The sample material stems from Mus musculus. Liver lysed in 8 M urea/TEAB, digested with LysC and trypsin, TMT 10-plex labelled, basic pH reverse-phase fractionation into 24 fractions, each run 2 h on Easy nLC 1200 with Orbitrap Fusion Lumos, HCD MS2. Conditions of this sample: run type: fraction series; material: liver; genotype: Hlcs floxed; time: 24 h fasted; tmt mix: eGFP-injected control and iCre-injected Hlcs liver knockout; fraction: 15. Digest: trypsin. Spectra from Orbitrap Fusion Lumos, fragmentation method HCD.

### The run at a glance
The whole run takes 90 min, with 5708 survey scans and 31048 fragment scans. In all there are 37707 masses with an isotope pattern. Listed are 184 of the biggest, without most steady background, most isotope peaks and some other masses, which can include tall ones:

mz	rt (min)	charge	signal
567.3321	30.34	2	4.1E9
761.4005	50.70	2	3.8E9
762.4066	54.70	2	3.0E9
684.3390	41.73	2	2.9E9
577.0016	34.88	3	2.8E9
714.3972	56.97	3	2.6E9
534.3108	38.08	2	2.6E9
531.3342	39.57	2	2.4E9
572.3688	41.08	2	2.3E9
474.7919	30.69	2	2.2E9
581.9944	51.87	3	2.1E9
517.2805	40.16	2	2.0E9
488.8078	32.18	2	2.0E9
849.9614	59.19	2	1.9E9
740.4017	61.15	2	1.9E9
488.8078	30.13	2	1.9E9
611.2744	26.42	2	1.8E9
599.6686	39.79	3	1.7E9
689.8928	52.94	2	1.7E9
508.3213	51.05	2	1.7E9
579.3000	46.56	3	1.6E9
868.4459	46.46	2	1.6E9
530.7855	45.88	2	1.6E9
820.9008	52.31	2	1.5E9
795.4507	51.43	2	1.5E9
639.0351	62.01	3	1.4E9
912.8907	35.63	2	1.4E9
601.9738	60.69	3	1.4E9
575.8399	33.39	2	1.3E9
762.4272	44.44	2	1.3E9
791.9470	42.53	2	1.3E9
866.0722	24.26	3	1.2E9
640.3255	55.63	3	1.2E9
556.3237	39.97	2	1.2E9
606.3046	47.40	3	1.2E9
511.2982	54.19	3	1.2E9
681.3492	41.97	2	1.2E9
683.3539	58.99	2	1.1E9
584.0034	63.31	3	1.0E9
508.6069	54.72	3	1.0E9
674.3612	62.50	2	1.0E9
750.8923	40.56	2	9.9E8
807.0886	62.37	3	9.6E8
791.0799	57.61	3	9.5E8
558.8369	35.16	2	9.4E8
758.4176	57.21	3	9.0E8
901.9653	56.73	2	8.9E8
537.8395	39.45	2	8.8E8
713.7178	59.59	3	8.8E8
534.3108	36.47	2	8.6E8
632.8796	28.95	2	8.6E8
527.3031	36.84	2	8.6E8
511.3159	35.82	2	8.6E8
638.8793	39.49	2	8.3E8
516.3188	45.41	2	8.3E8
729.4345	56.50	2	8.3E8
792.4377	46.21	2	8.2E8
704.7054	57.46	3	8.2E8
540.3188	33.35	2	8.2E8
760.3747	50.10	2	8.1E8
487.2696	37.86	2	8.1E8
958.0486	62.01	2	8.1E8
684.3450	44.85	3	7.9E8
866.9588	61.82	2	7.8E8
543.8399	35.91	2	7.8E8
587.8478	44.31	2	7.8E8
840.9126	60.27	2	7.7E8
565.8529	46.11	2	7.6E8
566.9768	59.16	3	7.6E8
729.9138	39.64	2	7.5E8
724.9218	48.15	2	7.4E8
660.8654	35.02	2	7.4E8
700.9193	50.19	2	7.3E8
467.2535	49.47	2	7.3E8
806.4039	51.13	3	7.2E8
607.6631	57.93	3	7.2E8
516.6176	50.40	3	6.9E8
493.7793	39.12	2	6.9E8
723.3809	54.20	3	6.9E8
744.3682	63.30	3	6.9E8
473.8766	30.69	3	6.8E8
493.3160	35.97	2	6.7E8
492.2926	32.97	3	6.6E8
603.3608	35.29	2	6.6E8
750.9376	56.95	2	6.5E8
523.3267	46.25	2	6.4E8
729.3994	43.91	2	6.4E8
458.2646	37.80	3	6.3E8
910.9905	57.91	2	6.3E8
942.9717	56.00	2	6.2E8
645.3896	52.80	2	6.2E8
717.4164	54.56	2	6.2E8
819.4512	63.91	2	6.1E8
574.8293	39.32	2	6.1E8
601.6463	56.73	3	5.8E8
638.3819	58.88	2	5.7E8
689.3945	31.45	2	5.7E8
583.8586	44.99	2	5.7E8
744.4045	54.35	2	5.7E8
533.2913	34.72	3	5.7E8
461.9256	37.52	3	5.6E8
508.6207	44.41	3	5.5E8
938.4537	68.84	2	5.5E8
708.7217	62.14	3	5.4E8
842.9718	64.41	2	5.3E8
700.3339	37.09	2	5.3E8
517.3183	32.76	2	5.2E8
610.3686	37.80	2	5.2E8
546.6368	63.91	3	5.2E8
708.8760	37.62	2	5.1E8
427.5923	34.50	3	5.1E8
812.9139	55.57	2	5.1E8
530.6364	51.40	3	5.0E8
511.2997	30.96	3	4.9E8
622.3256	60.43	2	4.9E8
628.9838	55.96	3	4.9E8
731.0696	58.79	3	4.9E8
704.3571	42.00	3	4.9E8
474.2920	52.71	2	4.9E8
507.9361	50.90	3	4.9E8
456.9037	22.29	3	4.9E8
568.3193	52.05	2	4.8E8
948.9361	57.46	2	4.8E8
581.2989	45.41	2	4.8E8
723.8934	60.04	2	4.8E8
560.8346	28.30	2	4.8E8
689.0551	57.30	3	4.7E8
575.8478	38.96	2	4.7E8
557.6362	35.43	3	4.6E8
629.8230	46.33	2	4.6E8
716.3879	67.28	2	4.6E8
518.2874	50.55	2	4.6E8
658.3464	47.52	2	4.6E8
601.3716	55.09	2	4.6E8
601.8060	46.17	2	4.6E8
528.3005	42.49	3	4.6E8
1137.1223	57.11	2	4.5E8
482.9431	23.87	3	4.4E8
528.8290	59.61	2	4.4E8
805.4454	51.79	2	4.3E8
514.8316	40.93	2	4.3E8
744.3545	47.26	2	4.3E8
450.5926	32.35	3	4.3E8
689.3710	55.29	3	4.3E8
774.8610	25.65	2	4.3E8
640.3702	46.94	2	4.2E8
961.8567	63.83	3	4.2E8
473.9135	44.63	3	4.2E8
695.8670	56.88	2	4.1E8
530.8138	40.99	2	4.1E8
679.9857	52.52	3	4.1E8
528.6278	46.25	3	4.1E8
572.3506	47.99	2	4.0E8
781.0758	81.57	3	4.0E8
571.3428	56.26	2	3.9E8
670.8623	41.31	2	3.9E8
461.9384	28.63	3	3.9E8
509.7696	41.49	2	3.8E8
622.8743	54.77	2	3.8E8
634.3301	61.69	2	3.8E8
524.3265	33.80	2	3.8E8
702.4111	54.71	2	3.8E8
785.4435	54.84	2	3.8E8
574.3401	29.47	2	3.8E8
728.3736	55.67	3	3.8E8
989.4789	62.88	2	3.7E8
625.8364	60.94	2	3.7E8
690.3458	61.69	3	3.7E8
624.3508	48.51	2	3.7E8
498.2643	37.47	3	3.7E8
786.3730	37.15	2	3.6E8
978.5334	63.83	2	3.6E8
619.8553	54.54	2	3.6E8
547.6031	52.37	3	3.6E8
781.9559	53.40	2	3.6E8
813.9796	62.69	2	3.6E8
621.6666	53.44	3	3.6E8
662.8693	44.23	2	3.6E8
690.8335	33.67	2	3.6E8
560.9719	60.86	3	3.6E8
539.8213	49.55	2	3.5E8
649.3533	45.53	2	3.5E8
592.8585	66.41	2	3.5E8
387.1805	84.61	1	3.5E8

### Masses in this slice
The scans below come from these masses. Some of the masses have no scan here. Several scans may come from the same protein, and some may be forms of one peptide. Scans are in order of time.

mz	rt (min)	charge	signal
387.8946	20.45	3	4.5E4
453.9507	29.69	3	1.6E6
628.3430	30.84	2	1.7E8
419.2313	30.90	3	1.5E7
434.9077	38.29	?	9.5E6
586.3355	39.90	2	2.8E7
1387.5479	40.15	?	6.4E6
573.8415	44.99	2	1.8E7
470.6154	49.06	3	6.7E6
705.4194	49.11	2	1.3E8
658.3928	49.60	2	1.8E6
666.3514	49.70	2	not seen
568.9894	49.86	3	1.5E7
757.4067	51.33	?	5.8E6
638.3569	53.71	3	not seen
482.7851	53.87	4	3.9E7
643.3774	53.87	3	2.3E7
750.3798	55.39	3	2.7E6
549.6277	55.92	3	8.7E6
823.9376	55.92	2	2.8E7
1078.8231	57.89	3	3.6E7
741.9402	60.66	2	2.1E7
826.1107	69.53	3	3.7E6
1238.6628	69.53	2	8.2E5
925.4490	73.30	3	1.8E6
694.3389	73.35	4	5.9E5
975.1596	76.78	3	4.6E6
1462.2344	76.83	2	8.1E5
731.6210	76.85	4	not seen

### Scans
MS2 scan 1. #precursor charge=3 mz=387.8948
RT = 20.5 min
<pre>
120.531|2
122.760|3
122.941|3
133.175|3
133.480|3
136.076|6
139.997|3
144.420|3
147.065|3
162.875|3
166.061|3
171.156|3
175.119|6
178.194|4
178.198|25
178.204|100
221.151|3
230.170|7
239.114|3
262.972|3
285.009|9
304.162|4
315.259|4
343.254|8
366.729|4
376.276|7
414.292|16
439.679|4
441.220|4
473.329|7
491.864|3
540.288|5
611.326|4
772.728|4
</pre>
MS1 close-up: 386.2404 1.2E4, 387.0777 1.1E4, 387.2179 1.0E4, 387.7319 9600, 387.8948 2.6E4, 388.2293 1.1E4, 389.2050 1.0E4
Peak assignments: y1 175.119 | tag ion 230.170 | y2 304.162 | a1 315.259 | b1 343.254 | b2 414.292 | y3 441.220 | y4 540.288 | y5 611.326
Best match: [TMT6plex]-LAHAVHER
How sure: 98%
From: Acyl-coenzyme A thioesterase 1 (Acot1, O55137)

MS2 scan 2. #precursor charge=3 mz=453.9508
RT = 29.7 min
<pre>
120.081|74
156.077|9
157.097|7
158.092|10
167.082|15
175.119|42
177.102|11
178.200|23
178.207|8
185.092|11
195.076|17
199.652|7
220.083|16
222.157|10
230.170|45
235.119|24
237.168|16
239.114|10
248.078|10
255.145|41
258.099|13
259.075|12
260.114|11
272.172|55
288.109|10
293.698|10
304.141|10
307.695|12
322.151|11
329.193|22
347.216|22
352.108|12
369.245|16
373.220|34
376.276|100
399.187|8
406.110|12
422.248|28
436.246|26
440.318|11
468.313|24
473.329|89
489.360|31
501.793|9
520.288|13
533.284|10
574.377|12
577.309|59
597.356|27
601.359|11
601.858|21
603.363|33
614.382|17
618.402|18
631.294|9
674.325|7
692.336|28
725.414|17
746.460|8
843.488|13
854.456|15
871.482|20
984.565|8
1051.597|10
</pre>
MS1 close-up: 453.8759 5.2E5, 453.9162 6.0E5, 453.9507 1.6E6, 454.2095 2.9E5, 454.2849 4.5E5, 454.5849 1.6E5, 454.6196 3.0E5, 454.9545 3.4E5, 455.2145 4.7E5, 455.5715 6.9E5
Peak assignments: tag ion 230.170 | b3++ 307.695 | y1 376.276 | b5++ 436.246 | b2-NH3 468.313 | y2 489.360 | b3-NH3 597.356 | b3 614.382 | y3 618.402 | b4-NH3 725.414 | y4 746.460 | a5 843.488 | b5-NH3 854.456 | b5 871.482 | b6 984.565
Best match: [TMT6plex]-RVEQEIK[TMT6plex]
How sure: 95%
From: E3 ubiquitin-protein ligase TRIM33 (Trim33, Q99PP7)

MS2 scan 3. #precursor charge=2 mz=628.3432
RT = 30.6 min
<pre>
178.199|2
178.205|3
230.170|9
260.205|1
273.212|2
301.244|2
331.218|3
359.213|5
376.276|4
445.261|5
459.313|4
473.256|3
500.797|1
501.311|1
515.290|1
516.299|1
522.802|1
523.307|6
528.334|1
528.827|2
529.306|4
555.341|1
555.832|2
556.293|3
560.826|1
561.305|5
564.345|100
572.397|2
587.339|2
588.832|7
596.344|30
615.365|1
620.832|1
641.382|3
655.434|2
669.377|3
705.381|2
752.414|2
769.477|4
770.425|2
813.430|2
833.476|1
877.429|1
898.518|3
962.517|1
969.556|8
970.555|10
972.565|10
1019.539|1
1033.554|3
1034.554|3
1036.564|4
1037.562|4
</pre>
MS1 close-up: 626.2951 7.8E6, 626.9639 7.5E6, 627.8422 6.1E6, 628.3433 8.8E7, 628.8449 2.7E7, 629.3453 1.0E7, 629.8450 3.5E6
Peak assignments: tag ion 230.170 | b1 331.218 | y1 376.276 | y2-CH4SO 459.313 | y2 523.307 | precursor-CH4SO++ 596.344 | b5-CH4SO 669.377
Best match: [TMT6plex]-TTM[Oxidation]PGM[Oxidation]K[TMT6plex]
How sure: 90%
From: Probable aminopeptidase NPEPL1 (Npepl1, Q6NSR8)

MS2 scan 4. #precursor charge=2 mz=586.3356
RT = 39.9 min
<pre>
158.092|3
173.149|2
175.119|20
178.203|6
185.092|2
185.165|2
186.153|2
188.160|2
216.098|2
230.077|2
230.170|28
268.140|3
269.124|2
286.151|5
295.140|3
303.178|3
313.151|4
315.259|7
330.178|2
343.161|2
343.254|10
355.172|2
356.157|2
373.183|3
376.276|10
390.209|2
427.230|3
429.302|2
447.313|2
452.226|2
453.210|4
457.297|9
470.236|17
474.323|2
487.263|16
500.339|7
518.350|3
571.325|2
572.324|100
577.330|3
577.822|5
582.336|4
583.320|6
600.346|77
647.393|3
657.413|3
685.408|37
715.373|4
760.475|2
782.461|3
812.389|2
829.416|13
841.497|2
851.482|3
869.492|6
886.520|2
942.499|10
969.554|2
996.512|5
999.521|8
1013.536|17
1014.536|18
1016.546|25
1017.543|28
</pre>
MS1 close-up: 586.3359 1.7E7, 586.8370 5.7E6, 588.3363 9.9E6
Peak assignments: y1-NH3 158.092 | y1 175.119 | int(SQ) 216.098 | tag ion 230.170 | y2-NH3 286.151 | y2 303.178 | y3-NH3 373.183 | y3 390.209 | b3 572.324 | precursor-H2O++ 577.330 | precursor-NH3++ 577.822 | y5-H2O 582.336 | y5-NH3 583.320 | y5 600.346 | b5 782.461 | a6 841.497 | b6-H2O 851.482 | b6 869.492
Best match: [TMT6plex]-VENPLSQR
How sure: 45%
Runners-up: anything else (prob. 55%)
From: Coiled-coil domain containing 74A (Ccdc74a, S4R1K8), if the peptide is right

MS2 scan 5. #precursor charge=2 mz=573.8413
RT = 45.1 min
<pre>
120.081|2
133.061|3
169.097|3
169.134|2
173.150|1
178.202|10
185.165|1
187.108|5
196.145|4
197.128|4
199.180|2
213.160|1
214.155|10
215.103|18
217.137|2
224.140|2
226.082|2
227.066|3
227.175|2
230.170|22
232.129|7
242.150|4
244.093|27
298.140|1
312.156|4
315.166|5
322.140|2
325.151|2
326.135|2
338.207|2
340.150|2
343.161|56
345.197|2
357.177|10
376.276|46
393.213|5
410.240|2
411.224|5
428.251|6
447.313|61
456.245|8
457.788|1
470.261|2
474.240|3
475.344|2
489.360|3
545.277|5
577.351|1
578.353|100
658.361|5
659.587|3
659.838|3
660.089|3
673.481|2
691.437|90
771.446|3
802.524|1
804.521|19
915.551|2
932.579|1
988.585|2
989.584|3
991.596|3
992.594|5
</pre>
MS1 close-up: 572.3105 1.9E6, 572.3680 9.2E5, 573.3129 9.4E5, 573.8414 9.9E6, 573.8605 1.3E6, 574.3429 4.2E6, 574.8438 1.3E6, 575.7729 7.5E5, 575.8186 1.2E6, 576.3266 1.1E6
Peak assignments: b2-H2O 226.082 | b2-NH3 227.066 | tag ion 230.170 | b2 244.093 | a3 315.166 | b3-H2O 325.151 | b3-NH3 326.135 | b3 343.161 | y1 376.276 | y2 489.360 | y4 673.481 | y5 804.521
Best match: DQVMLALK[TMT6plex]
How sure: 98%
From: Thyroid hormone receptor interactor 11 (Trip11, B2RY51)

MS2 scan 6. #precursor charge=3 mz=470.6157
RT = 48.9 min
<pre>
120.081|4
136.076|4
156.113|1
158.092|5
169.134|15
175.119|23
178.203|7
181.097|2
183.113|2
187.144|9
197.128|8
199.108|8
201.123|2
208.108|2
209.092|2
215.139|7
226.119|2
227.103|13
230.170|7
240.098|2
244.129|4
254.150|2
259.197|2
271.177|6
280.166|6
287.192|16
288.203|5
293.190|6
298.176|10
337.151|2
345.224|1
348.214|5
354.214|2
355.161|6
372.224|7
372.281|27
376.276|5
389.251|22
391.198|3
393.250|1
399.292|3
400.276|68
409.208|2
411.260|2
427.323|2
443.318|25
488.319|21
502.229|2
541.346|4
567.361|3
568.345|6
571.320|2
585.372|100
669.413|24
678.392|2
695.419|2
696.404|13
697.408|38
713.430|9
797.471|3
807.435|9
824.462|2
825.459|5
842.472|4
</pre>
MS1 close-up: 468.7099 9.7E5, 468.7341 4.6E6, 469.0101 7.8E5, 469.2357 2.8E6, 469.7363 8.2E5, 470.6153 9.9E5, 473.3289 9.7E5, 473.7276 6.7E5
Peak assignments: y1-NH3 158.092 | int(PV-CO) 169.134 | y1 175.119 | int(VT-H2O) 183.113 | int(TL-CO) 187.144 | int(PV) 197.128 | int(PE-CO) 199.108 | int(VT) 201.123 | int(PE-H2O) 209.092 | int(TL) 215.139 | int(QP) 226.119 | int(PE) 227.103 | tag ion 230.170 | a1 259.197 | y2-NH3 271.177 | int(PVT-H2O) 280.166 | b1 287.192 | y2 288.203 | y5++ 293.190 | int(PVT) 298.176 | int(PEQ-H2O) 337.151 | y6-H2O++ 348.214 | int(PEQ) 355.161 | y3-NH3 372.224 | a2 372.281 | y3 389.251 | b2 400.276 | int(PVTL) 411.260 | a3 443.318 | y4 488.319 | y5-H2O 567.361 | y5-NH3 568.345 | y5 585.372 | a5 669.413 | y6-H2O 695.419 | y6-NH3 696.404 | b5 697.408 | y6 713.430 | a6 797.471 | y7-H2O 824.462 | b6 825.459 | y7 842.472
Best match: [TMT6plex]-GLAPEQPVTLR
How sure: 99%
From: Acyl-coenzyme A thioesterase 1 (Acot1, O55137) (or a close relative)

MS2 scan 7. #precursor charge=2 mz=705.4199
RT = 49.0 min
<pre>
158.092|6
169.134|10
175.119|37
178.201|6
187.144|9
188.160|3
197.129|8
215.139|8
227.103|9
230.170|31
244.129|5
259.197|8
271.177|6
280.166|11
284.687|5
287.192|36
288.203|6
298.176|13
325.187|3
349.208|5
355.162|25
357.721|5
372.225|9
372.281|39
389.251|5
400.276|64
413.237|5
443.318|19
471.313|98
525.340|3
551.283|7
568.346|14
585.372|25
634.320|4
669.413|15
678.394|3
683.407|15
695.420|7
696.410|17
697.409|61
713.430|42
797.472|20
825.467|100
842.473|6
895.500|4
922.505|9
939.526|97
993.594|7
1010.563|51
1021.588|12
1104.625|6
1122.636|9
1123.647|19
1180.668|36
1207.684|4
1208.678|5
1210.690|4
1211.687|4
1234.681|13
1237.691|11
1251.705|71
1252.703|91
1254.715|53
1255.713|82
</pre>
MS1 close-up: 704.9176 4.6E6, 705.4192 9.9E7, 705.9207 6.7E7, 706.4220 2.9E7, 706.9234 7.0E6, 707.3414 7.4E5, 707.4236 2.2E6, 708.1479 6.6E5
The same neutral mass as scan 6, at another charge and at about the same time. Recurring here: scan 6's b5, b6, y1, y2, y3, y5, y6 and y7.
Peak assignments: y1-NH3 158.092 | int(PV-CO) 169.134 | y1 175.119 | int(TL-CO) 187.144 | int(PV) 197.129 | int(TL) 215.139 | int(PE) 227.103 | tag ion 230.170 | a1 259.197 | y2-NH3 271.177 | int(PVT-H2O) 280.166 | b1 287.192 | y2 288.203 | int(PVT) 298.176 | int(QPV) 325.187 | int(PEQ) 355.162 | y3-NH3 372.225 | a2 372.281 | y3 389.251 | b2 400.276 | a3 443.318 | b3 471.313 | int(PEQPV) 551.283 | y5-NH3 568.346 | y5 585.372 | a5 669.413 | y6-H2O 695.420 | precursor-H2O++ 696.410 | b5 697.409 | y6 713.430 | a6 797.472 | b6 825.467 | y7 842.473 | y8 939.526 | a8 993.594 | y9 1010.563 | b8 1021.588 | b9-H2O 1104.625 | b9 1122.636 | y10 1123.647
Best match: [TMT6plex]-GLAPEQPVTLR
How sure: 99%
From: Acyl-coenzyme A thioesterase 1 (Acot1, O55137) (or a close relative)

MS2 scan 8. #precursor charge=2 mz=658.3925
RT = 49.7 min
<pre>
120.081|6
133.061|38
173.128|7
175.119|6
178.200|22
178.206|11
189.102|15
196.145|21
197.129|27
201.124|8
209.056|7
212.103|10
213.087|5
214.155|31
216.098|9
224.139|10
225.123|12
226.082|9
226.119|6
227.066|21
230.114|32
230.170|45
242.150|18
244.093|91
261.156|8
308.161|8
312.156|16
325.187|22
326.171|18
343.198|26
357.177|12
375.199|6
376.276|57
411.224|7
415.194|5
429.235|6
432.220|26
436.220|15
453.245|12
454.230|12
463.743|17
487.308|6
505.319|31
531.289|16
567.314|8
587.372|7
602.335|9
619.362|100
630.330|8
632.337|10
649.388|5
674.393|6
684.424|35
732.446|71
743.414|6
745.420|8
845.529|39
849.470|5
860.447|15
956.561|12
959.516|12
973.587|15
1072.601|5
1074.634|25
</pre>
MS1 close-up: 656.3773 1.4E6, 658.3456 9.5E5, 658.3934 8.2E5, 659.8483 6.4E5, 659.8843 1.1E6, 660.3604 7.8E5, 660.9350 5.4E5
Peak assignments: int(TQ-H2O) 212.103 | a2 214.155 | int(NE-CO) 216.098 | b2-H2O 224.139 | b2-NH3 225.123 | int(NE-H2O) 226.082 | int(TQ) 230.114 | tag ion 230.170 | b2 242.150 | int(NE) 244.093 | b3-H2O 325.187 | b3-NH3 326.171 | b3 343.198 | int(INE) 357.177 | y1 376.276 | b4-H2O 453.245 | b4-NH3 454.230 | y2-H2O 487.308 | y2 505.319 | b5-NH3 567.314 | y3-NH3 602.335 | y3 619.362 | precursor-H2O++ 649.388 | y4 732.446 | y5 845.529 | y6-NH3 956.561 | y6 973.587 | y7 1074.634
Best match: QLTQLINEK[TMT6plex]
How sure: 99%
From: Thyroid hormone receptor interactor 11 (Trip11, B2RY51)

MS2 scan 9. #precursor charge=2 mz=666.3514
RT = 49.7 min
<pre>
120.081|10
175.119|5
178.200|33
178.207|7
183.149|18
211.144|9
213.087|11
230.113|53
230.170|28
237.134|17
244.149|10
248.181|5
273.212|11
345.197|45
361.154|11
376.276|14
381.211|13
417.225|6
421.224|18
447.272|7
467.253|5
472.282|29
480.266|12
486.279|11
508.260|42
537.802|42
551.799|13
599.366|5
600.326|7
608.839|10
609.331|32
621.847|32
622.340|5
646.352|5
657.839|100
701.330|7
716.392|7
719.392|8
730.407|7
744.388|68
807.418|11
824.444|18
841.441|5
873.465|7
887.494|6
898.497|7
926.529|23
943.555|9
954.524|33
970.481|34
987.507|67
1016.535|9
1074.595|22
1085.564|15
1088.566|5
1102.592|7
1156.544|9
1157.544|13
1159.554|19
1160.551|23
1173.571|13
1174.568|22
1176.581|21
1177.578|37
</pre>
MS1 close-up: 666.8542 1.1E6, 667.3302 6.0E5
Peak assignments: int(PI-CO) 183.149 | int(PI) 211.144 | y2-NH3 213.087 | y2 230.113 | tag ion 230.170 | b1 345.197 | y3 361.154 | b4++ 381.211 | int(YPR) 417.225 | b5-NH3++ 421.224 | a2 480.266 | b6++ 486.279 | b2 508.260 | b7++ 551.799 | b8++ 600.326 | precursor-NH3++ 657.839 | b4-NH3 744.388 | y7-NH3 807.418 | y7 824.444 | b5-NH3 841.441 | b6-NH3 954.524 | y8-NH3 970.481 | y8 987.507 | a7 1074.595 | b7-NH3 1085.564 | b7 1102.592
Best match: [TMT6plex]-DYPRPIMPN
How sure: 99%
From: UDP-glucuronosyltransferase 1A1 (Ugt1a1, Q63886) (or a close relative)

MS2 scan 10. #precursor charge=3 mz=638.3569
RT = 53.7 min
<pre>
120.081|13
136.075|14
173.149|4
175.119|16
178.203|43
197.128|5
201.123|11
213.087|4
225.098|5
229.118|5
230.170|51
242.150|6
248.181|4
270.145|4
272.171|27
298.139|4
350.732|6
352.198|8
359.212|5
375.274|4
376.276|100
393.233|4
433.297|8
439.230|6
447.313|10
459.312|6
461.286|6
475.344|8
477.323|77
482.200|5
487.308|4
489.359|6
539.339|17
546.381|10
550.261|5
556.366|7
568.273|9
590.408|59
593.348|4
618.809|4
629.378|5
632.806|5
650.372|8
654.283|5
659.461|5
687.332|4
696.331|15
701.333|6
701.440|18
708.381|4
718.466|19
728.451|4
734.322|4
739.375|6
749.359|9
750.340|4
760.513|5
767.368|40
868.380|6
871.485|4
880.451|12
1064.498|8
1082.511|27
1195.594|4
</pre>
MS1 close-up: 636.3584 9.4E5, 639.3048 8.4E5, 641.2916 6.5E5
Peak assignments: b2-H2O 197.128 | int(LS) 201.123 | int(HS) 225.098 | int(DL) 229.118 | tag ion 230.170 | int(LQ) 242.150 | y4-H2O++ 350.732 | b3 352.198 | y1 376.276 | b4 439.230 | y2-H2O 459.312 | y2 477.323 | int(HSEQ) 482.200 | b5-H2O 550.261 | b5 568.273 | y3 590.408 | b6 696.331 | y4-NH3 701.440 | y4 718.466 | a7 739.375 | b7-H2O 749.359 | b7-NH3 750.340 | b7 767.368 | b8 880.451 | b10-H2O 1064.498 | b10 1082.511 | b11 1195.594
Best match: LTHSEQALSDLQLTK[TMT6plex]
How sure: 99%
From: Thyroid hormone receptor interactor 11 (Trip11, B2RY51)

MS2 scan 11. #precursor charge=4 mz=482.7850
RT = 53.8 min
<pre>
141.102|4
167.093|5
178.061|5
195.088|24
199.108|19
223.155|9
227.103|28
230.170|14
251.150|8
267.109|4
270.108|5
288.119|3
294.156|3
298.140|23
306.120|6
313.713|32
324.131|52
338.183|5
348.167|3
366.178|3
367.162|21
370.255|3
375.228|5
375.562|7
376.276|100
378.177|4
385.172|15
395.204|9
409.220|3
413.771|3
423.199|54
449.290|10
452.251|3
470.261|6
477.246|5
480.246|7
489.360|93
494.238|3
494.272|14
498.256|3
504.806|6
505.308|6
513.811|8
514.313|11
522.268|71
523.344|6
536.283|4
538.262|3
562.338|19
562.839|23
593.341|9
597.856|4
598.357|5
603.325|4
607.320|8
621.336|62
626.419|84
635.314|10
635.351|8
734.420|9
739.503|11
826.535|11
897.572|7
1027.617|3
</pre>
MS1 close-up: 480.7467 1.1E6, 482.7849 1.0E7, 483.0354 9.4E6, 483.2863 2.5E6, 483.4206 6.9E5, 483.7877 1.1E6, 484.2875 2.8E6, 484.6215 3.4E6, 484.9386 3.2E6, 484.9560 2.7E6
Peak assignments: a2 167.093 | b2 195.088 | int(PE-CO) 199.108 | int(IH-CO) 223.155 | int(PE) 227.103 | tag ion 230.170 | int(IH) 251.150 | int(HE) 267.109 | int(EAS-H2O) 270.108 | int(EAS) 288.119 | int(APE) 298.140 | b3-H2O 306.120 | y3++ 313.713 | b3 324.131 | int(SIH) 338.183 | int(HEV-H2O) 348.167 | int(HEV) 366.178 | y4++ 370.255 | y8+++ 375.228 | y1 376.276 | int(PEAS) 385.172 | a4 395.204 | int(ASIH) 409.220 | y5++ 413.771 | b4 423.199 | y6++ 449.290 | y2 489.360 | a5 494.272 | int(PEASI) 498.256 | y7-H2O++ 504.806 | y7-H2O++ 13C 505.308 | y7++ 513.811 | b5 522.268 | y8++ 562.338 | y8++ 13C 562.839 | a6 593.341 | y9++ 597.856 | y9++ 13C 598.357 | b6-H2O 603.325 | b6 621.336 | y3 626.419 | int(PEASIH) 635.314 | b7 734.420 | y4 739.503 | y5 826.535 | y6 897.572
Best match: GHEVVVIAPEASIHIK[TMT6plex]
How sure: 99%
From: UDP-glucuronosyltransferase 1A1 (Ugt1a1, Q63886)

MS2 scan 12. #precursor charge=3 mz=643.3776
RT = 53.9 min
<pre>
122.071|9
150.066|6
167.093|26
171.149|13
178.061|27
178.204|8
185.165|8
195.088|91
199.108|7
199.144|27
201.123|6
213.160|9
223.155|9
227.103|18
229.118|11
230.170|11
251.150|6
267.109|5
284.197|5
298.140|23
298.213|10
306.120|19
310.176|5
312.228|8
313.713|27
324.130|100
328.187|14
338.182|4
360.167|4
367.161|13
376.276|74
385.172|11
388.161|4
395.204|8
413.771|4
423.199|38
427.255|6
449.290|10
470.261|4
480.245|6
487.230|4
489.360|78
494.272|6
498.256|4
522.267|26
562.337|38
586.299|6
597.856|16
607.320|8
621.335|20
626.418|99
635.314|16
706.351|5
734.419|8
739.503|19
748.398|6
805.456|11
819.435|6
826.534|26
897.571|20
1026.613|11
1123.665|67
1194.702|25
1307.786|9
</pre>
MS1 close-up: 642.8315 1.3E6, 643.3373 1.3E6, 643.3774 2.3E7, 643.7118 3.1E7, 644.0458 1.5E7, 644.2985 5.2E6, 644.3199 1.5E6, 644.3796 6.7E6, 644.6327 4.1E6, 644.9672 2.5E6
The same neutral mass as scan 11, in a different charge state and at about the same time. The peaks in common include scan 11's y3++, y4, y5, y5++, y6, y6++, y8++ and y9++.
Peak assignments: a2 167.093 | int(VV-CO) 171.149 | int(VI-CO) 185.165 | b2 195.088 | int(PE-CO) 199.108 | int(VV) 199.144 | int(SI) 201.123 | int(VI) 213.160 | int(IH-CO) 223.155 | int(PE) 227.103 | int(EV) 229.118 | tag ion 230.170 | int(IH) 251.150 | int(HE) 267.109 | int(VIA) 284.197 | int(APE) 298.140 | int(VVV) 298.213 | b3-H2O 306.120 | int(EVV-H2O) 310.176 | int(VVI) 312.228 | y3++ 313.713 | b3 324.130 | int(EVV) 328.187 | int(SIH) 338.182 | y1 376.276 | int(PEAS) 385.172 | a4 395.204 | y5++ 413.771 | b4 423.199 | int(EVVV) 427.255 | y6++ 449.290 | y2 489.360 | a5 494.272 | int(PEASI) 498.256 | b5 522.267 | y8++ 562.337 | y9++ 597.856 | b6 621.335 | y3 626.418 | int(PEASIH) 635.314 | b7 734.419 | y4 739.503 | b8 805.456 | y5 826.534 | y6 897.571 | y7 1026.613 | y8 1123.665 | y9 1194.702 | y10 1307.786
Best match: GHEVVVIAPEASIHIK[TMT6plex]
How sure: 99%
From: UDP-glucuronosyltransferase 1A1 (Ugt1a1, Q63886)

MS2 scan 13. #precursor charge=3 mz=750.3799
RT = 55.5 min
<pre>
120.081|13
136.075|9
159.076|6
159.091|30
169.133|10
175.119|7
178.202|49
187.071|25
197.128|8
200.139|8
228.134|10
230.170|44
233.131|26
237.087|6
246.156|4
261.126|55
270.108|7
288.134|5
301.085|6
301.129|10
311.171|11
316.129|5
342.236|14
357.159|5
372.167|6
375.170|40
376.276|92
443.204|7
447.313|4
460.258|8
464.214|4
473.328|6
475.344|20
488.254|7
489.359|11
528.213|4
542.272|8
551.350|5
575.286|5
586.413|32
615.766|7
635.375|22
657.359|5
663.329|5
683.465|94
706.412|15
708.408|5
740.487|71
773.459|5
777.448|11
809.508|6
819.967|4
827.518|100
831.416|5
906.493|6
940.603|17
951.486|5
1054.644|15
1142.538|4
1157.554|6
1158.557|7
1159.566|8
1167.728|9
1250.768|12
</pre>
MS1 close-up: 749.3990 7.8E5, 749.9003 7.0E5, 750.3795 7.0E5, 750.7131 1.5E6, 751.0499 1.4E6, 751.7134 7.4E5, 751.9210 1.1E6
Peak assignments: imm(Y) 136.075 | imm(W) 159.091 | tag ion 230.170 | b2 301.129 | b3 372.167 | y1 376.276 | b4 443.204 | y2 475.344 | b5 542.272 | y3 635.375 | y4 706.412 | y5 777.448 | y6 906.493 | b11 1157.554 | b11 13C 1158.557 | b11 13C2 1159.566
Best match: YHAAVLTNSAEWEAAC[Carbamidomethyl]VK[TMT6plex]
How sure: 99%
From: Probable aminopeptidase NPEPL1 (Npepl1, Q6NSR8)

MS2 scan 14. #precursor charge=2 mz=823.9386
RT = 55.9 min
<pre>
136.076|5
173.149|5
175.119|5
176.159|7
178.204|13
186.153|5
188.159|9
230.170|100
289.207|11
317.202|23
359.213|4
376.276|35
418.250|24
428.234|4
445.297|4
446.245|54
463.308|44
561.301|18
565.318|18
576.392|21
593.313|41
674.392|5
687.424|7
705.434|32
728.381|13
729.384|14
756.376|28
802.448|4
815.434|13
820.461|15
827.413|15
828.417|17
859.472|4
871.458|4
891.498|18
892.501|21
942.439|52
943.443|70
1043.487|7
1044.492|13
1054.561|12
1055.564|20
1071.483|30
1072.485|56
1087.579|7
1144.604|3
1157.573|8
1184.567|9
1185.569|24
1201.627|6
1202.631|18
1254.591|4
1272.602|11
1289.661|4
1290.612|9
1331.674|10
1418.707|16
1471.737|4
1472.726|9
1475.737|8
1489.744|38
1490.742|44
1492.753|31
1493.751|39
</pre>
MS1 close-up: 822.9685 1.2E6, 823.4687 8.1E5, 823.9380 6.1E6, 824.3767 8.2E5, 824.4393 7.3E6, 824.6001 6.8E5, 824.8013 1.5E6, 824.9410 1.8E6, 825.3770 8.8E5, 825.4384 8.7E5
Peak assignments: imm(Y) 136.076 | tag ion 230.170 | a1 289.207 | b1 317.202 | y1 376.276 | a2 418.250 | b2-H2O 428.234 | y2-H2O 445.297 | b2 446.245 | y2 463.308 | a3 565.318 | y3 576.392 | b3 593.313 | y4-H2O 687.424 | y4 705.434 | a4 728.381 | b4 756.376 | y5-H2O 802.448 | y5 820.461 | b5 827.413 | y6 891.498 | b6 942.439 | a7 1043.487 | y7 1054.561 | b7 1071.483 | b8 1184.567 | y8 1201.627
Best match: [TMT6plex]-SEFYADEISK[TMT6plex]
How sure: 99%
From: Acyl-coenzyme A thioesterase 1 (Acot1, O55137) (or a close relative)

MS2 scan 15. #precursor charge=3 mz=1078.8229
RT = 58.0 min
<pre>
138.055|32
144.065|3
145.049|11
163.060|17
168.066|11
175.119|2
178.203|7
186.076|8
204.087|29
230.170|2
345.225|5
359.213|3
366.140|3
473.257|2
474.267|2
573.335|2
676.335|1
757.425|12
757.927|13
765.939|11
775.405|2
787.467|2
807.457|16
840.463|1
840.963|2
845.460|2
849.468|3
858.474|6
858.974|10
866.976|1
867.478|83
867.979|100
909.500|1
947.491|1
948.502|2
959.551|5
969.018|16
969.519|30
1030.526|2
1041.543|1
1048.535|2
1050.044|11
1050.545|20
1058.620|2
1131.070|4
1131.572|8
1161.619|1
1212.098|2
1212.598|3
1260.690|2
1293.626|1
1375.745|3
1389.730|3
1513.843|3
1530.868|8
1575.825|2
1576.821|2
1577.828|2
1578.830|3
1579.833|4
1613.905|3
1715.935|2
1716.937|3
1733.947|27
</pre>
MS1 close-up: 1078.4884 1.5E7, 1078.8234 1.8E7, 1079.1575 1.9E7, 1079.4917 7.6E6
Peak assignments: HexNAc fragment oxonium 138.055 | HexNAc fragment oxonium 144.065 | HexNAc-2H2O oxonium 168.066 | y1 175.119 | HexNAc-H2O oxonium 186.076 | HexNAc oxonium 204.087 | tag ion 230.170 | y3 345.225 | b1 359.213 | HexHexNAc oxonium 366.140 | b2 473.257 | y4 474.267 | y5 573.335 | Y0++ 765.939 | y7 787.467 | b6 845.460 | Y1++ 867.478 | Y1++ 13C 867.979 | y9 959.551 | Y2++ 969.018 | Y2++ 13C 969.519 | Y3++ 1050.044 | Y3++ 13C 1050.545 | y10 1058.620 | Y4++ 1131.070 | Y4++ 13C 1131.572 | Y5++ 1212.098 | Y5++ 13C 1212.598 | Y0 1530.868 | Y1 1733.947
Best match: [TMT6plex]-EN[Glycan:HexNAc2Hex8]VTATLVELGR via the M+1 peak
How sure: 90%
From: UDP-glucuronosyltransferase 1A1 (Ugt1a1, Q63886)

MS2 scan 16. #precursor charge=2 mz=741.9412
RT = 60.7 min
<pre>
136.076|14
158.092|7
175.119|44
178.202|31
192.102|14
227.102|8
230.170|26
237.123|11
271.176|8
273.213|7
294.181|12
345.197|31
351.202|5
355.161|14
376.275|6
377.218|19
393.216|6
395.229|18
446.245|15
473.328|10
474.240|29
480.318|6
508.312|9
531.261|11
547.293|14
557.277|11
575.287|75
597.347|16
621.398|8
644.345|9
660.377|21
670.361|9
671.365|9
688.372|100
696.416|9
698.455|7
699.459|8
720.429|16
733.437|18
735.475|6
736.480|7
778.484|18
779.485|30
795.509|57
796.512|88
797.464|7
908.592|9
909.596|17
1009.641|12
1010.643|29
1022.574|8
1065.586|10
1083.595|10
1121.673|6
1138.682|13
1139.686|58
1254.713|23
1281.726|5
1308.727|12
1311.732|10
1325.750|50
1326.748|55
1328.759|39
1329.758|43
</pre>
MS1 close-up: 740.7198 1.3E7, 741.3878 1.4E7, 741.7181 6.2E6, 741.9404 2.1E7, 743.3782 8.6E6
Peak assignments: y1-NH3 158.092 | y1 175.119 | tag ion 230.170 | y2-NH3 271.176 | int(PPV) 294.181 | b1 345.197 | int(PPVT) 395.229 | a2 446.245 | b2 474.240 | int(PPVTI) 508.312 | a3 547.293 | b3-H2O 557.277 | b3 575.287 | int(PPVTIL) 621.398 | a4 660.377 | b4-H2O 670.361 | b4 688.372 | y6 698.455 | y7-NH3 778.484 | y7 795.509 | y8 908.592 | y9 1009.641 | y10 1138.682
Best match: [TMT6plex]-DETIPPVTILR
How sure: 99%
From: Acyl-coenzyme A thioesterase 1 (Acot1, O55137)

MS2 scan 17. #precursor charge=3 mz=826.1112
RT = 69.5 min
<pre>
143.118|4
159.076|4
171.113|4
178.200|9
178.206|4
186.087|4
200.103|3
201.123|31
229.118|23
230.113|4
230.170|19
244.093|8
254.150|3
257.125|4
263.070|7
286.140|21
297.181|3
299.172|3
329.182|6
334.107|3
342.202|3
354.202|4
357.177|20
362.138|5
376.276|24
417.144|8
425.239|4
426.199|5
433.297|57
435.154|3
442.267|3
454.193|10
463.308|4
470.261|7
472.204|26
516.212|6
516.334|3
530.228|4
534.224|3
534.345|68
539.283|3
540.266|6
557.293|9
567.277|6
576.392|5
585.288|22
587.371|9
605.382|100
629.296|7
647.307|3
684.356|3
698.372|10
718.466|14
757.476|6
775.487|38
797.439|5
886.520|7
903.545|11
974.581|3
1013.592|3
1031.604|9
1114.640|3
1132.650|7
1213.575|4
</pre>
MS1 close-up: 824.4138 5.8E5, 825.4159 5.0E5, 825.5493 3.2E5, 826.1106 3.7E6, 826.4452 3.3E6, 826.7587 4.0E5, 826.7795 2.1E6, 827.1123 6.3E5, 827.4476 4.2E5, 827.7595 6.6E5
Peak assignments: int(LG-CO) 143.118 | int(TG) 159.076 | int(LG) 171.113 | int(QG) 186.087 | int(AQ) 200.103 | a2 201.123 | b2 229.118 | int(TGA) 230.113 | tag ion 230.170 | int(GAD) 244.093 | int(GAQ) 257.125 | int(DM[Oxidation]) 263.070 | b3 286.140 | int(QGI) 299.172 | a4 329.182 | int(DM[Oxidation]A) 334.107 | int(DII) 342.202 | b4 357.177 | int(VDM[Oxidation]) 362.138 | y1 376.276 | y2 433.297 | int(DM[Oxidation]AT) 435.154 | b5-H2O 454.193 | b5 472.204 | y3-H2O 516.334 | y3 534.345 | a6 557.293 | b6-H2O 567.277 | b6 585.288 | y4-H2O 587.371 | y4 605.382 | b7 698.372 | y5 718.466 | y6-H2O 757.476 | y6 775.487 | b8 797.439 | y7-NH3 886.520 | y7 903.545 | y8 974.581 | y9-H2O 1013.592 | y9 1031.604 | y10-H2O 1114.640 | y10 1132.650 | b12-H2O 1213.575
Best match: DLGADIIVDM[Oxidation]ATLTGAQGIATGK[TMT6plex]
How sure: 99%
From: Probable aminopeptidase NPEPL1 (Npepl1, Q6NSR8)

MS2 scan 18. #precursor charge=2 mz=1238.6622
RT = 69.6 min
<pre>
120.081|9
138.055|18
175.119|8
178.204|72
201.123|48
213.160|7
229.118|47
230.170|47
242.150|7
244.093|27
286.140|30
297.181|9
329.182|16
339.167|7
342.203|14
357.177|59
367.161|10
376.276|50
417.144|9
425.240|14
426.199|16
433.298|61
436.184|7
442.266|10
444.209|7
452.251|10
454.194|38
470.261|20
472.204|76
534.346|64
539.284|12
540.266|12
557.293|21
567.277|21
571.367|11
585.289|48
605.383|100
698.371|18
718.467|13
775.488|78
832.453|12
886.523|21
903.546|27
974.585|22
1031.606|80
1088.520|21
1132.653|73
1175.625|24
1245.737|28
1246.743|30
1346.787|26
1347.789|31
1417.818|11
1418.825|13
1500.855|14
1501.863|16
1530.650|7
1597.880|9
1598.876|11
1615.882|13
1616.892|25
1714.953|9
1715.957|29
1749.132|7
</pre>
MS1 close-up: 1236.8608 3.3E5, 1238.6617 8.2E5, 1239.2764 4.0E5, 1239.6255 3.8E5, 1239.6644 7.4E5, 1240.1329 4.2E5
Same neutral mass as scan 17, in a different charge state and at about the same time. Recurring here: that scan's y3, y4, y5, y6, y7, y8, y9 and y10.
Peak assignments: a2 201.123 | int(IV) 213.160 | b2 229.118 | tag ion 230.170 | int(LGA) 242.150 | int(GAD) 244.093 | b3 286.140 | a4 329.182 | b4-H2O 339.167 | int(DII) 342.203 | b4 357.177 | y1 376.276 | y2 433.298 | a5 444.209 | b5-H2O 454.194 | b5 472.204 | y3 534.346 | a6 557.293 | b6-H2O 567.277 | b6 585.289 | y4 605.383 | b7 698.371 | y5 718.467 | y6 775.488 | y7-NH3 886.523 | y7 903.546 | y8 974.585 | y9 1031.606 | y10 1132.653 | y11 1245.737 | y11 13C 1246.743 | y12 1346.787 | y12 13C 1347.789 | y13 1417.818 | y13 13C 1418.825 | y14-CH4SO 1500.855 | y14-CH4SO 13C 1501.863 | y15-CH4SO 1615.882 | y16-CH4SO 1714.953
Best match: DLGADIIVDM[Oxidation]ATLTGAQGIATGK[TMT6plex]
How sure: 99%
From: Probable aminopeptidase NPEPL1 (Npepl1, Q6NSR8)

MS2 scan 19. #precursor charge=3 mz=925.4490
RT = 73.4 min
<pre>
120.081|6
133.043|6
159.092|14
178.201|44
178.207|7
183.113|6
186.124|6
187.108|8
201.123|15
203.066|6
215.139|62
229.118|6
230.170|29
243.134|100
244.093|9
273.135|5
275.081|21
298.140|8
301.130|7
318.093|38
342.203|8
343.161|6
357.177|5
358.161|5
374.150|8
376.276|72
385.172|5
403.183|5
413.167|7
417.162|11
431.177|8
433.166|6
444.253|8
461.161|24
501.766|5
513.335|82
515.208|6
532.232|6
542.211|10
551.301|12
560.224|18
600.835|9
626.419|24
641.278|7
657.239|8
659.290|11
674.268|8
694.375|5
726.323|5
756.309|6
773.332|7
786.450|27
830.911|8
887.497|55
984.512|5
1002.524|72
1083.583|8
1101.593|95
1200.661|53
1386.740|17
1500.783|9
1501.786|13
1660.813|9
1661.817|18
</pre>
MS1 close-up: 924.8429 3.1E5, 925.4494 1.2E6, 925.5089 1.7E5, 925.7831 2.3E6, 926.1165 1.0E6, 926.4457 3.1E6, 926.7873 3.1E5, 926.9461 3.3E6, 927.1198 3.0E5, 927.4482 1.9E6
Peak assignments: imm(C(cam)) 133.043 | imm(W) 159.092 | int(VS) 187.108 | int(EV-CO) 201.123 | int(SD) 203.066 | a2 215.139 | int(EV) 229.118 | tag ion 230.170 | b2 243.134 | int(EN) 244.093 | int(NW-CO) 273.135 | int(C[Carbamidomethyl]N) 275.081 | int(NW) 301.130 | int(SDD) 318.093 | b3 342.203 | int(ENV) 343.161 | int(LEN) 357.177 | int(DLE) 358.161 | int(NVC[Carbamidomethyl]) 374.150 | y1 376.276 | int(VSDD) 417.162 | int(EVSD) 431.177 | y5++ 444.253 | int(C[Carbamidomethyl]NW) 461.161 | y6++ 501.766 | y2 513.335 | y7++ 551.301 | y8++ 600.835 | y3 626.419 | b6-H2O 641.278 | b6 659.290 | y4 786.450 | y11++ 830.911 | y5 887.497 | y6-H2O 984.512 | y6 1002.524 | y7-H2O 1083.583 | y7 1101.593 | y8 1200.661 | y9 1386.740 | y10 1500.783 | y10 13C 1501.786 | y11 1660.813 | y11 13C 1661.817
Best match: LEVSDDLENVC[Carbamidomethyl]NWVVDTC[Carbamidomethyl]LHK[TMT6plex]
How sure: 99%
From: Protein phosphatase 1B (Ppm1b, P36993)

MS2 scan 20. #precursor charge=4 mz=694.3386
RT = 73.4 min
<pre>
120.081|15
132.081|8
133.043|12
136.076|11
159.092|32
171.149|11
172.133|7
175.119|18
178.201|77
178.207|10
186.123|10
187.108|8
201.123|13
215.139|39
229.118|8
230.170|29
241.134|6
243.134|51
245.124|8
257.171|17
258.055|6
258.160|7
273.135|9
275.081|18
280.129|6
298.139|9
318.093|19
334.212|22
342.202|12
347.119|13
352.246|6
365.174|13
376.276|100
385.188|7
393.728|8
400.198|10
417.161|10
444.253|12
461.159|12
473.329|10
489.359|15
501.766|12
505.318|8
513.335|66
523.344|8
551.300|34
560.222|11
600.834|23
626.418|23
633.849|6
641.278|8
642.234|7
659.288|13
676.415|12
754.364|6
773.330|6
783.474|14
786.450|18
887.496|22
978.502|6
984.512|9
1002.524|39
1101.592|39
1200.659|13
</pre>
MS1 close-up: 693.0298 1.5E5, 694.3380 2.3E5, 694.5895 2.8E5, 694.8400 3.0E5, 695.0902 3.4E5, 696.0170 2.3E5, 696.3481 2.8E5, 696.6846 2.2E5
Same neutral mass as scan 19, in a different charge state and at about the same time. Recurring here: scan 19's y5, y5++, y6, y6++, y7, y7++, y8 and y8++.
Peak assignments: imm(C(cam)) 133.043 | imm(W) 159.092 | int(VS) 187.108 | int(EV-CO) 201.123 | a2 215.139 | int(EV) 229.118 | tag ion 230.170 | b2 243.134 | y2++ 257.171 | int(C[Carbamidomethyl]N) 275.081 | int(SDD) 318.093 | b3 342.202 | y1 376.276 | y4++ 393.728 | int(NWV) 400.198 | int(VSDD) 417.161 | y5++ 444.253 | int(C[Carbamidomethyl]NW) 461.159 | y6++ 501.766 | y2 513.335 | y7++ 551.300 | y8++ 600.834 | y3 626.418 | b6-H2O 641.278 | b6 659.288 | b7-H2O 754.364 | y4 786.450 | y5 887.496 | y6-H2O 984.512 | y6 1002.524 | y7 1101.592 | y8 1200.659
Best match: LEVSDDLENVC[Carbamidomethyl]NWVVDTC[Carbamidomethyl]LHK[TMT6plex]
How sure: 99%
From: Protein phosphatase 1B (Ppm1b, P36993)

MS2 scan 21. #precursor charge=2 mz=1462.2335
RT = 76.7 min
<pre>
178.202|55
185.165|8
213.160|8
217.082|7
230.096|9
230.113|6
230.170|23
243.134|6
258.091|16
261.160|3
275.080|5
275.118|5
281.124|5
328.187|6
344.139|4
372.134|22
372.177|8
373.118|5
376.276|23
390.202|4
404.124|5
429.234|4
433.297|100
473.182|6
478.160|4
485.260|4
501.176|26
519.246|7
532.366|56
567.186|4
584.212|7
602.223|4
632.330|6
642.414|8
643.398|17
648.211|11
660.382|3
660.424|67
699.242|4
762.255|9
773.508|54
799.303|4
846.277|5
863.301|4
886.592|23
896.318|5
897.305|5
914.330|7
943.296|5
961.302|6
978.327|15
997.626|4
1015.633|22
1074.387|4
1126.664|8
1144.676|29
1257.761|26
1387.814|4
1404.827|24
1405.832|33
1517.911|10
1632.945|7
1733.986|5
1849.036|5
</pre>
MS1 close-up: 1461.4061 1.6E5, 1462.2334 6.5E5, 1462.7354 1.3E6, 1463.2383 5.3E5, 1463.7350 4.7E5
Peak assignments: a2 185.165 | b2 213.160 | int(DT) 217.082 | int(PC[Carbamidomethyl]-CO) 230.096 | tag ion 230.170 | int(LE) 243.134 | int(PC[Carbamidomethyl]) 258.091 | int(IF) 261.160 | int(C[Carbamidomethyl]N) 275.080 | b3 328.187 | int(PC[Carbamidomethyl]N) 372.134 | int(LEE) 372.177 | y1 376.276 | int(FLE) 390.202 | int(C[Carbamidomethyl]NE) 404.124 | b4 429.234 | y2 433.297 | int(TPC[Carbamidomethyl]N) 473.182 | int(M[Oxidation]NTD) 478.160 | int(LEEI) 485.260 | int(PC[Carbamidomethyl]NE) 501.176 | int(FLEE) 519.246 | y3 532.366 | y4-H2O 642.414 | y4-NH3 643.398 | int(PC[Carbamidomethyl]NEM[Oxidation]) 648.211 | y4 660.424 | int(PC[Carbamidomethyl]NEM[Oxidation]N) 762.255 | y5 773.508 | y6 886.592 | y7-H2O 997.626 | y7 1015.633 | y8-H2O 1126.664 | y8 1144.676 | y9 1257.761 | y10-NH3 1387.814 | y10 1404.827 | y10 13C 1405.832 | y11 1517.911 | y12 1632.945 | y13 1733.986
Best match: IVDTPC[Carbamidomethyl]NEM[Oxidation]NTDIFLEEIIQVGK[TMT6plex]
How sure: 95%
From: Probable aminopeptidase NPEPL1 (Npepl1, Q6NSR8)

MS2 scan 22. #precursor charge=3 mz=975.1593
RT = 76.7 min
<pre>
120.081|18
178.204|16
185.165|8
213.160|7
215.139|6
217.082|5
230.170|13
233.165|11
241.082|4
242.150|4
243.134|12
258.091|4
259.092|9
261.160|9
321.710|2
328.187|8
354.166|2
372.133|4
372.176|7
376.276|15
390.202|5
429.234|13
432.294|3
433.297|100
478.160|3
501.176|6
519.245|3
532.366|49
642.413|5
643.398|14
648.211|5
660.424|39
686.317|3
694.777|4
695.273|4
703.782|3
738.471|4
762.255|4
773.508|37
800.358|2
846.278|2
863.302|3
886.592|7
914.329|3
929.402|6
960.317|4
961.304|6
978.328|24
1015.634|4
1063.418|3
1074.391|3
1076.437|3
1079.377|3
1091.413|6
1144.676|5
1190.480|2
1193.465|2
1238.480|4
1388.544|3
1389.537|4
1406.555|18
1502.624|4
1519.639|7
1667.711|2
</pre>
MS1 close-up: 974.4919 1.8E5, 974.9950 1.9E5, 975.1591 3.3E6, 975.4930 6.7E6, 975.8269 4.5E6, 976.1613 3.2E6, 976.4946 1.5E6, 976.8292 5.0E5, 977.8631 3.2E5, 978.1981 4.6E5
Same neutral mass as scan 21, at another charge and at about the same time. Recurring here: scan 21's y1, y2, y3, y4, y5, y6, y7 and y8.
Peak assignments: imm(F) 120.081 | a2 185.165 | b2 213.160 | int(LE-CO) 215.139 | int(DT) 217.082 | tag ion 230.170 | int(IF-CO) 233.165 | int(EE-H2O) 241.082 | int(IQ) 242.150 | int(LE) 243.134 | int(PC[Carbamidomethyl]) 258.091 | int(EE) 259.092 | int(IF) 261.160 | b3 328.187 | int(LEE-H2O) 354.166 | int(PC[Carbamidomethyl]N) 372.133 | int(LEE) 372.176 | y1 376.276 | int(FLE) 390.202 | b4 429.234 | y2 433.297 | int(M[Oxidation]NTD) 478.160 | int(PC[Carbamidomethyl]NE) 501.176 | int(FLEE) 519.245 | y3 532.366 | y4-H2O 642.413 | y4-NH3 643.398 | int(PC[Carbamidomethyl]NEM[Oxidation]) 648.211 | y4 660.424 | b6 686.317 | int(PC[Carbamidomethyl]NEM[Oxidation]N) 762.255 | y5 773.508 | b7 800.358 | y6 886.592 | b8 929.402 | y7 1015.634 | b9 1076.437 | y8 1144.676 | b10 1190.480 | b12-H2O 1388.544 | b12-NH3 1389.537 | b12 1406.555 | b13-NH3 1502.624 | b13 1519.639
Best match: IVDTPC[Carbamidomethyl]NEM[Oxidation]NTDIFLEEIIQVGK[TMT6plex]
How sure: 99%
From: Probable aminopeptidase NPEPL1 (Npepl1, Q6NSR8)

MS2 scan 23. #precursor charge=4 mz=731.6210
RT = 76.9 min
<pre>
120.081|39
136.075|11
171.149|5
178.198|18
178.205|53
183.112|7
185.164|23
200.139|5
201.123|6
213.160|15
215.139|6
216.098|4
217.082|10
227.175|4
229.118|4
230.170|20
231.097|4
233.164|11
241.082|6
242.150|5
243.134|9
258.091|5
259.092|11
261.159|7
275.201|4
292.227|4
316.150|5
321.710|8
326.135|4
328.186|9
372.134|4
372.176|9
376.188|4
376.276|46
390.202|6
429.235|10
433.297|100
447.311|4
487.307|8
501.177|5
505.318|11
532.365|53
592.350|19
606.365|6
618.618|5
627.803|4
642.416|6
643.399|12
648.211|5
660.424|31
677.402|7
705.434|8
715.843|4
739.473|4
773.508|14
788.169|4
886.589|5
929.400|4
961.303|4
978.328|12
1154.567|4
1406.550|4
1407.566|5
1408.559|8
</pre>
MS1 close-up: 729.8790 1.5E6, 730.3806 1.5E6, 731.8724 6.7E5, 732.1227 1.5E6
The same neutral mass as scan 22, in a different charge state and at about the same time. The peaks in common include scan 22's b8, b12, y1, y2, y3, y4, y5 and y6.
Peak assignments: imm(F) 120.081 | a2 185.164 | int(DI-CO) 201.123 | b2 213.160 | int(LE-CO) 215.139 | int(NT) 216.098 | int(DT) 217.082 | int(II) 227.175 | int(DI) 229.118 | tag ion 230.170 | int(EE-CO) 231.097 | int(IF-CO) 233.164 | int(EE-H2O) 241.082 | int(IQ) 242.150 | int(LE) 243.134 | int(PC[Carbamidomethyl]) 258.091 | int(EE) 259.092 | int(IF) 261.159 | int(VDT) 316.150 | b3 328.186 | int(PC[Carbamidomethyl]N) 372.134 | int(LEE) 372.176 | int(DIF) 376.188 | y1 376.276 | int(FLE) 390.202 | b4 429.235 | y2 433.297 | int(PC[Carbamidomethyl]NE) 501.177 | y3 532.365 | y4-H2O 642.416 | y4-NH3 643.399 | int(PC[Carbamidomethyl]NEM[Oxidation]) 648.211 | y4 660.424 | y5 773.508 | y6 886.589 | b8 929.400 | b12 1406.550
Best match: IVDTPC[Carbamidomethyl]NEM[Oxidation]NTDIFLEEIIQVGK[TMT6plex]
How sure: 98%
From: Probable aminopeptidase NPEPL1 (Npepl1, Q6NSR8)

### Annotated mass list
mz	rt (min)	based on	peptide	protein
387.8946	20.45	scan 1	[TMT6plex]-LAHAVHER	Acot1
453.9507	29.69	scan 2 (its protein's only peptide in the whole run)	[TMT6plex]-RVEQEIK[TMT6plex]	Trim33 (rests on one peptide)
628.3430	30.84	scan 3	[TMT6plex]-TTM[Oxidation]PGM[Oxidation]K[TMT6plex]	Npepl1
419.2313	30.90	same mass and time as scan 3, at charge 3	[TMT6plex]-TTM[Oxidation]PGM[Oxidation]K[TMT6plex]	Npepl1
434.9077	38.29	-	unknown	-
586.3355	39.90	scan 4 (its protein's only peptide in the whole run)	[TMT6plex]-VENPLSQR (only a guess)	Ccdc74a, if the peptide is right (rests on one peptide)
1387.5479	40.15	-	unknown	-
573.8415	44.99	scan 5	DQVMLALK[TMT6plex]	Trip11
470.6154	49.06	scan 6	[TMT6plex]-GLAPEQPVTLR	Acot1 (or a close relative)
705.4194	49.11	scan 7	[TMT6plex]-GLAPEQPVTLR	Acot1 (or a close relative)
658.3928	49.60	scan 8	QLTQLINEK[TMT6plex]	Trip11
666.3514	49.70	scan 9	[TMT6plex]-DYPRPIMPN	Ugt1a1 (or a close relative)
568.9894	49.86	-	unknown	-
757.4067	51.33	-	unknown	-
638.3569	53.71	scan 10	LTHSEQALSDLQLTK[TMT6plex]	Trip11
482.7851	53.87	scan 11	GHEVVVIAPEASIHIK[TMT6plex]	Ugt1a1
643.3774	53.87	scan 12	GHEVVVIAPEASIHIK[TMT6plex]	Ugt1a1
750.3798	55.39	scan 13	YHAAVLTNSAEWEAAC[Carbamidomethyl]VK[TMT6plex]	Npepl1
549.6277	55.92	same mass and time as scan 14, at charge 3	[TMT6plex]-SEFYADEISK[TMT6plex]	Acot1 (or a close relative)
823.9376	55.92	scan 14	[TMT6plex]-SEFYADEISK[TMT6plex]	Acot1 (or a close relative)
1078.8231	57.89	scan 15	[TMT6plex]-EN[Glycan:HexNAc2Hex8]VTATLVELGR via the M+1 peak	Ugt1a1
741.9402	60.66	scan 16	[TMT6plex]-DETIPPVTILR	Acot1
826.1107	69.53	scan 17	DLGADIIVDM[Oxidation]ATLTGAQGIATGK[TMT6plex]	Npepl1
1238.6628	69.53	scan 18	DLGADIIVDM[Oxidation]ATLTGAQGIATGK[TMT6plex]	Npepl1
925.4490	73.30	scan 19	LEVSDDLENVC[Carbamidomethyl]NWVVDTC[Carbamidomethyl]LHK[TMT6plex]	Ppm1b
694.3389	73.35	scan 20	LEVSDDLENVC[Carbamidomethyl]NWVVDTC[Carbamidomethyl]LHK[TMT6plex]	Ppm1b
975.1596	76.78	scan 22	IVDTPC[Carbamidomethyl]NEM[Oxidation]NTDIFLEEIIQVGK[TMT6plex]	Npepl1
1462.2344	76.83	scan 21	IVDTPC[Carbamidomethyl]NEM[Oxidation]NTDIFLEEIIQVGK[TMT6plex]	Npepl1
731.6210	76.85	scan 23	IVDTPC[Carbamidomethyl]NEM[Oxidation]NTDIFLEEIIQVGK[TMT6plex]	Npepl1

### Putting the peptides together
- Scans 1, 6, 7, 14 and 16: 4 peptides of Acyl-coenzyme A thioesterase 1 (Acot1, O55137). These scans cover residues 25-35, 120-127, 269-279 and 329-338 of its 419 residues. 2 of the peptides could also come from a close relative.
- Scans 3, 13, 17, 18, 21, 22 and 23: 4 peptides of Probable aminopeptidase NPEPL1 (Npepl1, Q6NSR8). These scans cover residues 184-206, 275-281 and 359-399 of its 524 residues.
- Scans 5, 8 and 10: 3 peptides of Thyroid hormone receptor interactor 11 (Trip11, B2RY51). These scans cover residues 564-578, 802-810 and 1544-1551 of its 1976 residues.
- Scans 9, 11, 12 and 15: 3 peptides of UDP-glucuronosyltransferase 1A1 (Ugt1a1, Q63886). These scans cover residues 56-71, 88-99 and 265-273 of its 535 residues. 1 of the peptides could also come from a close relative.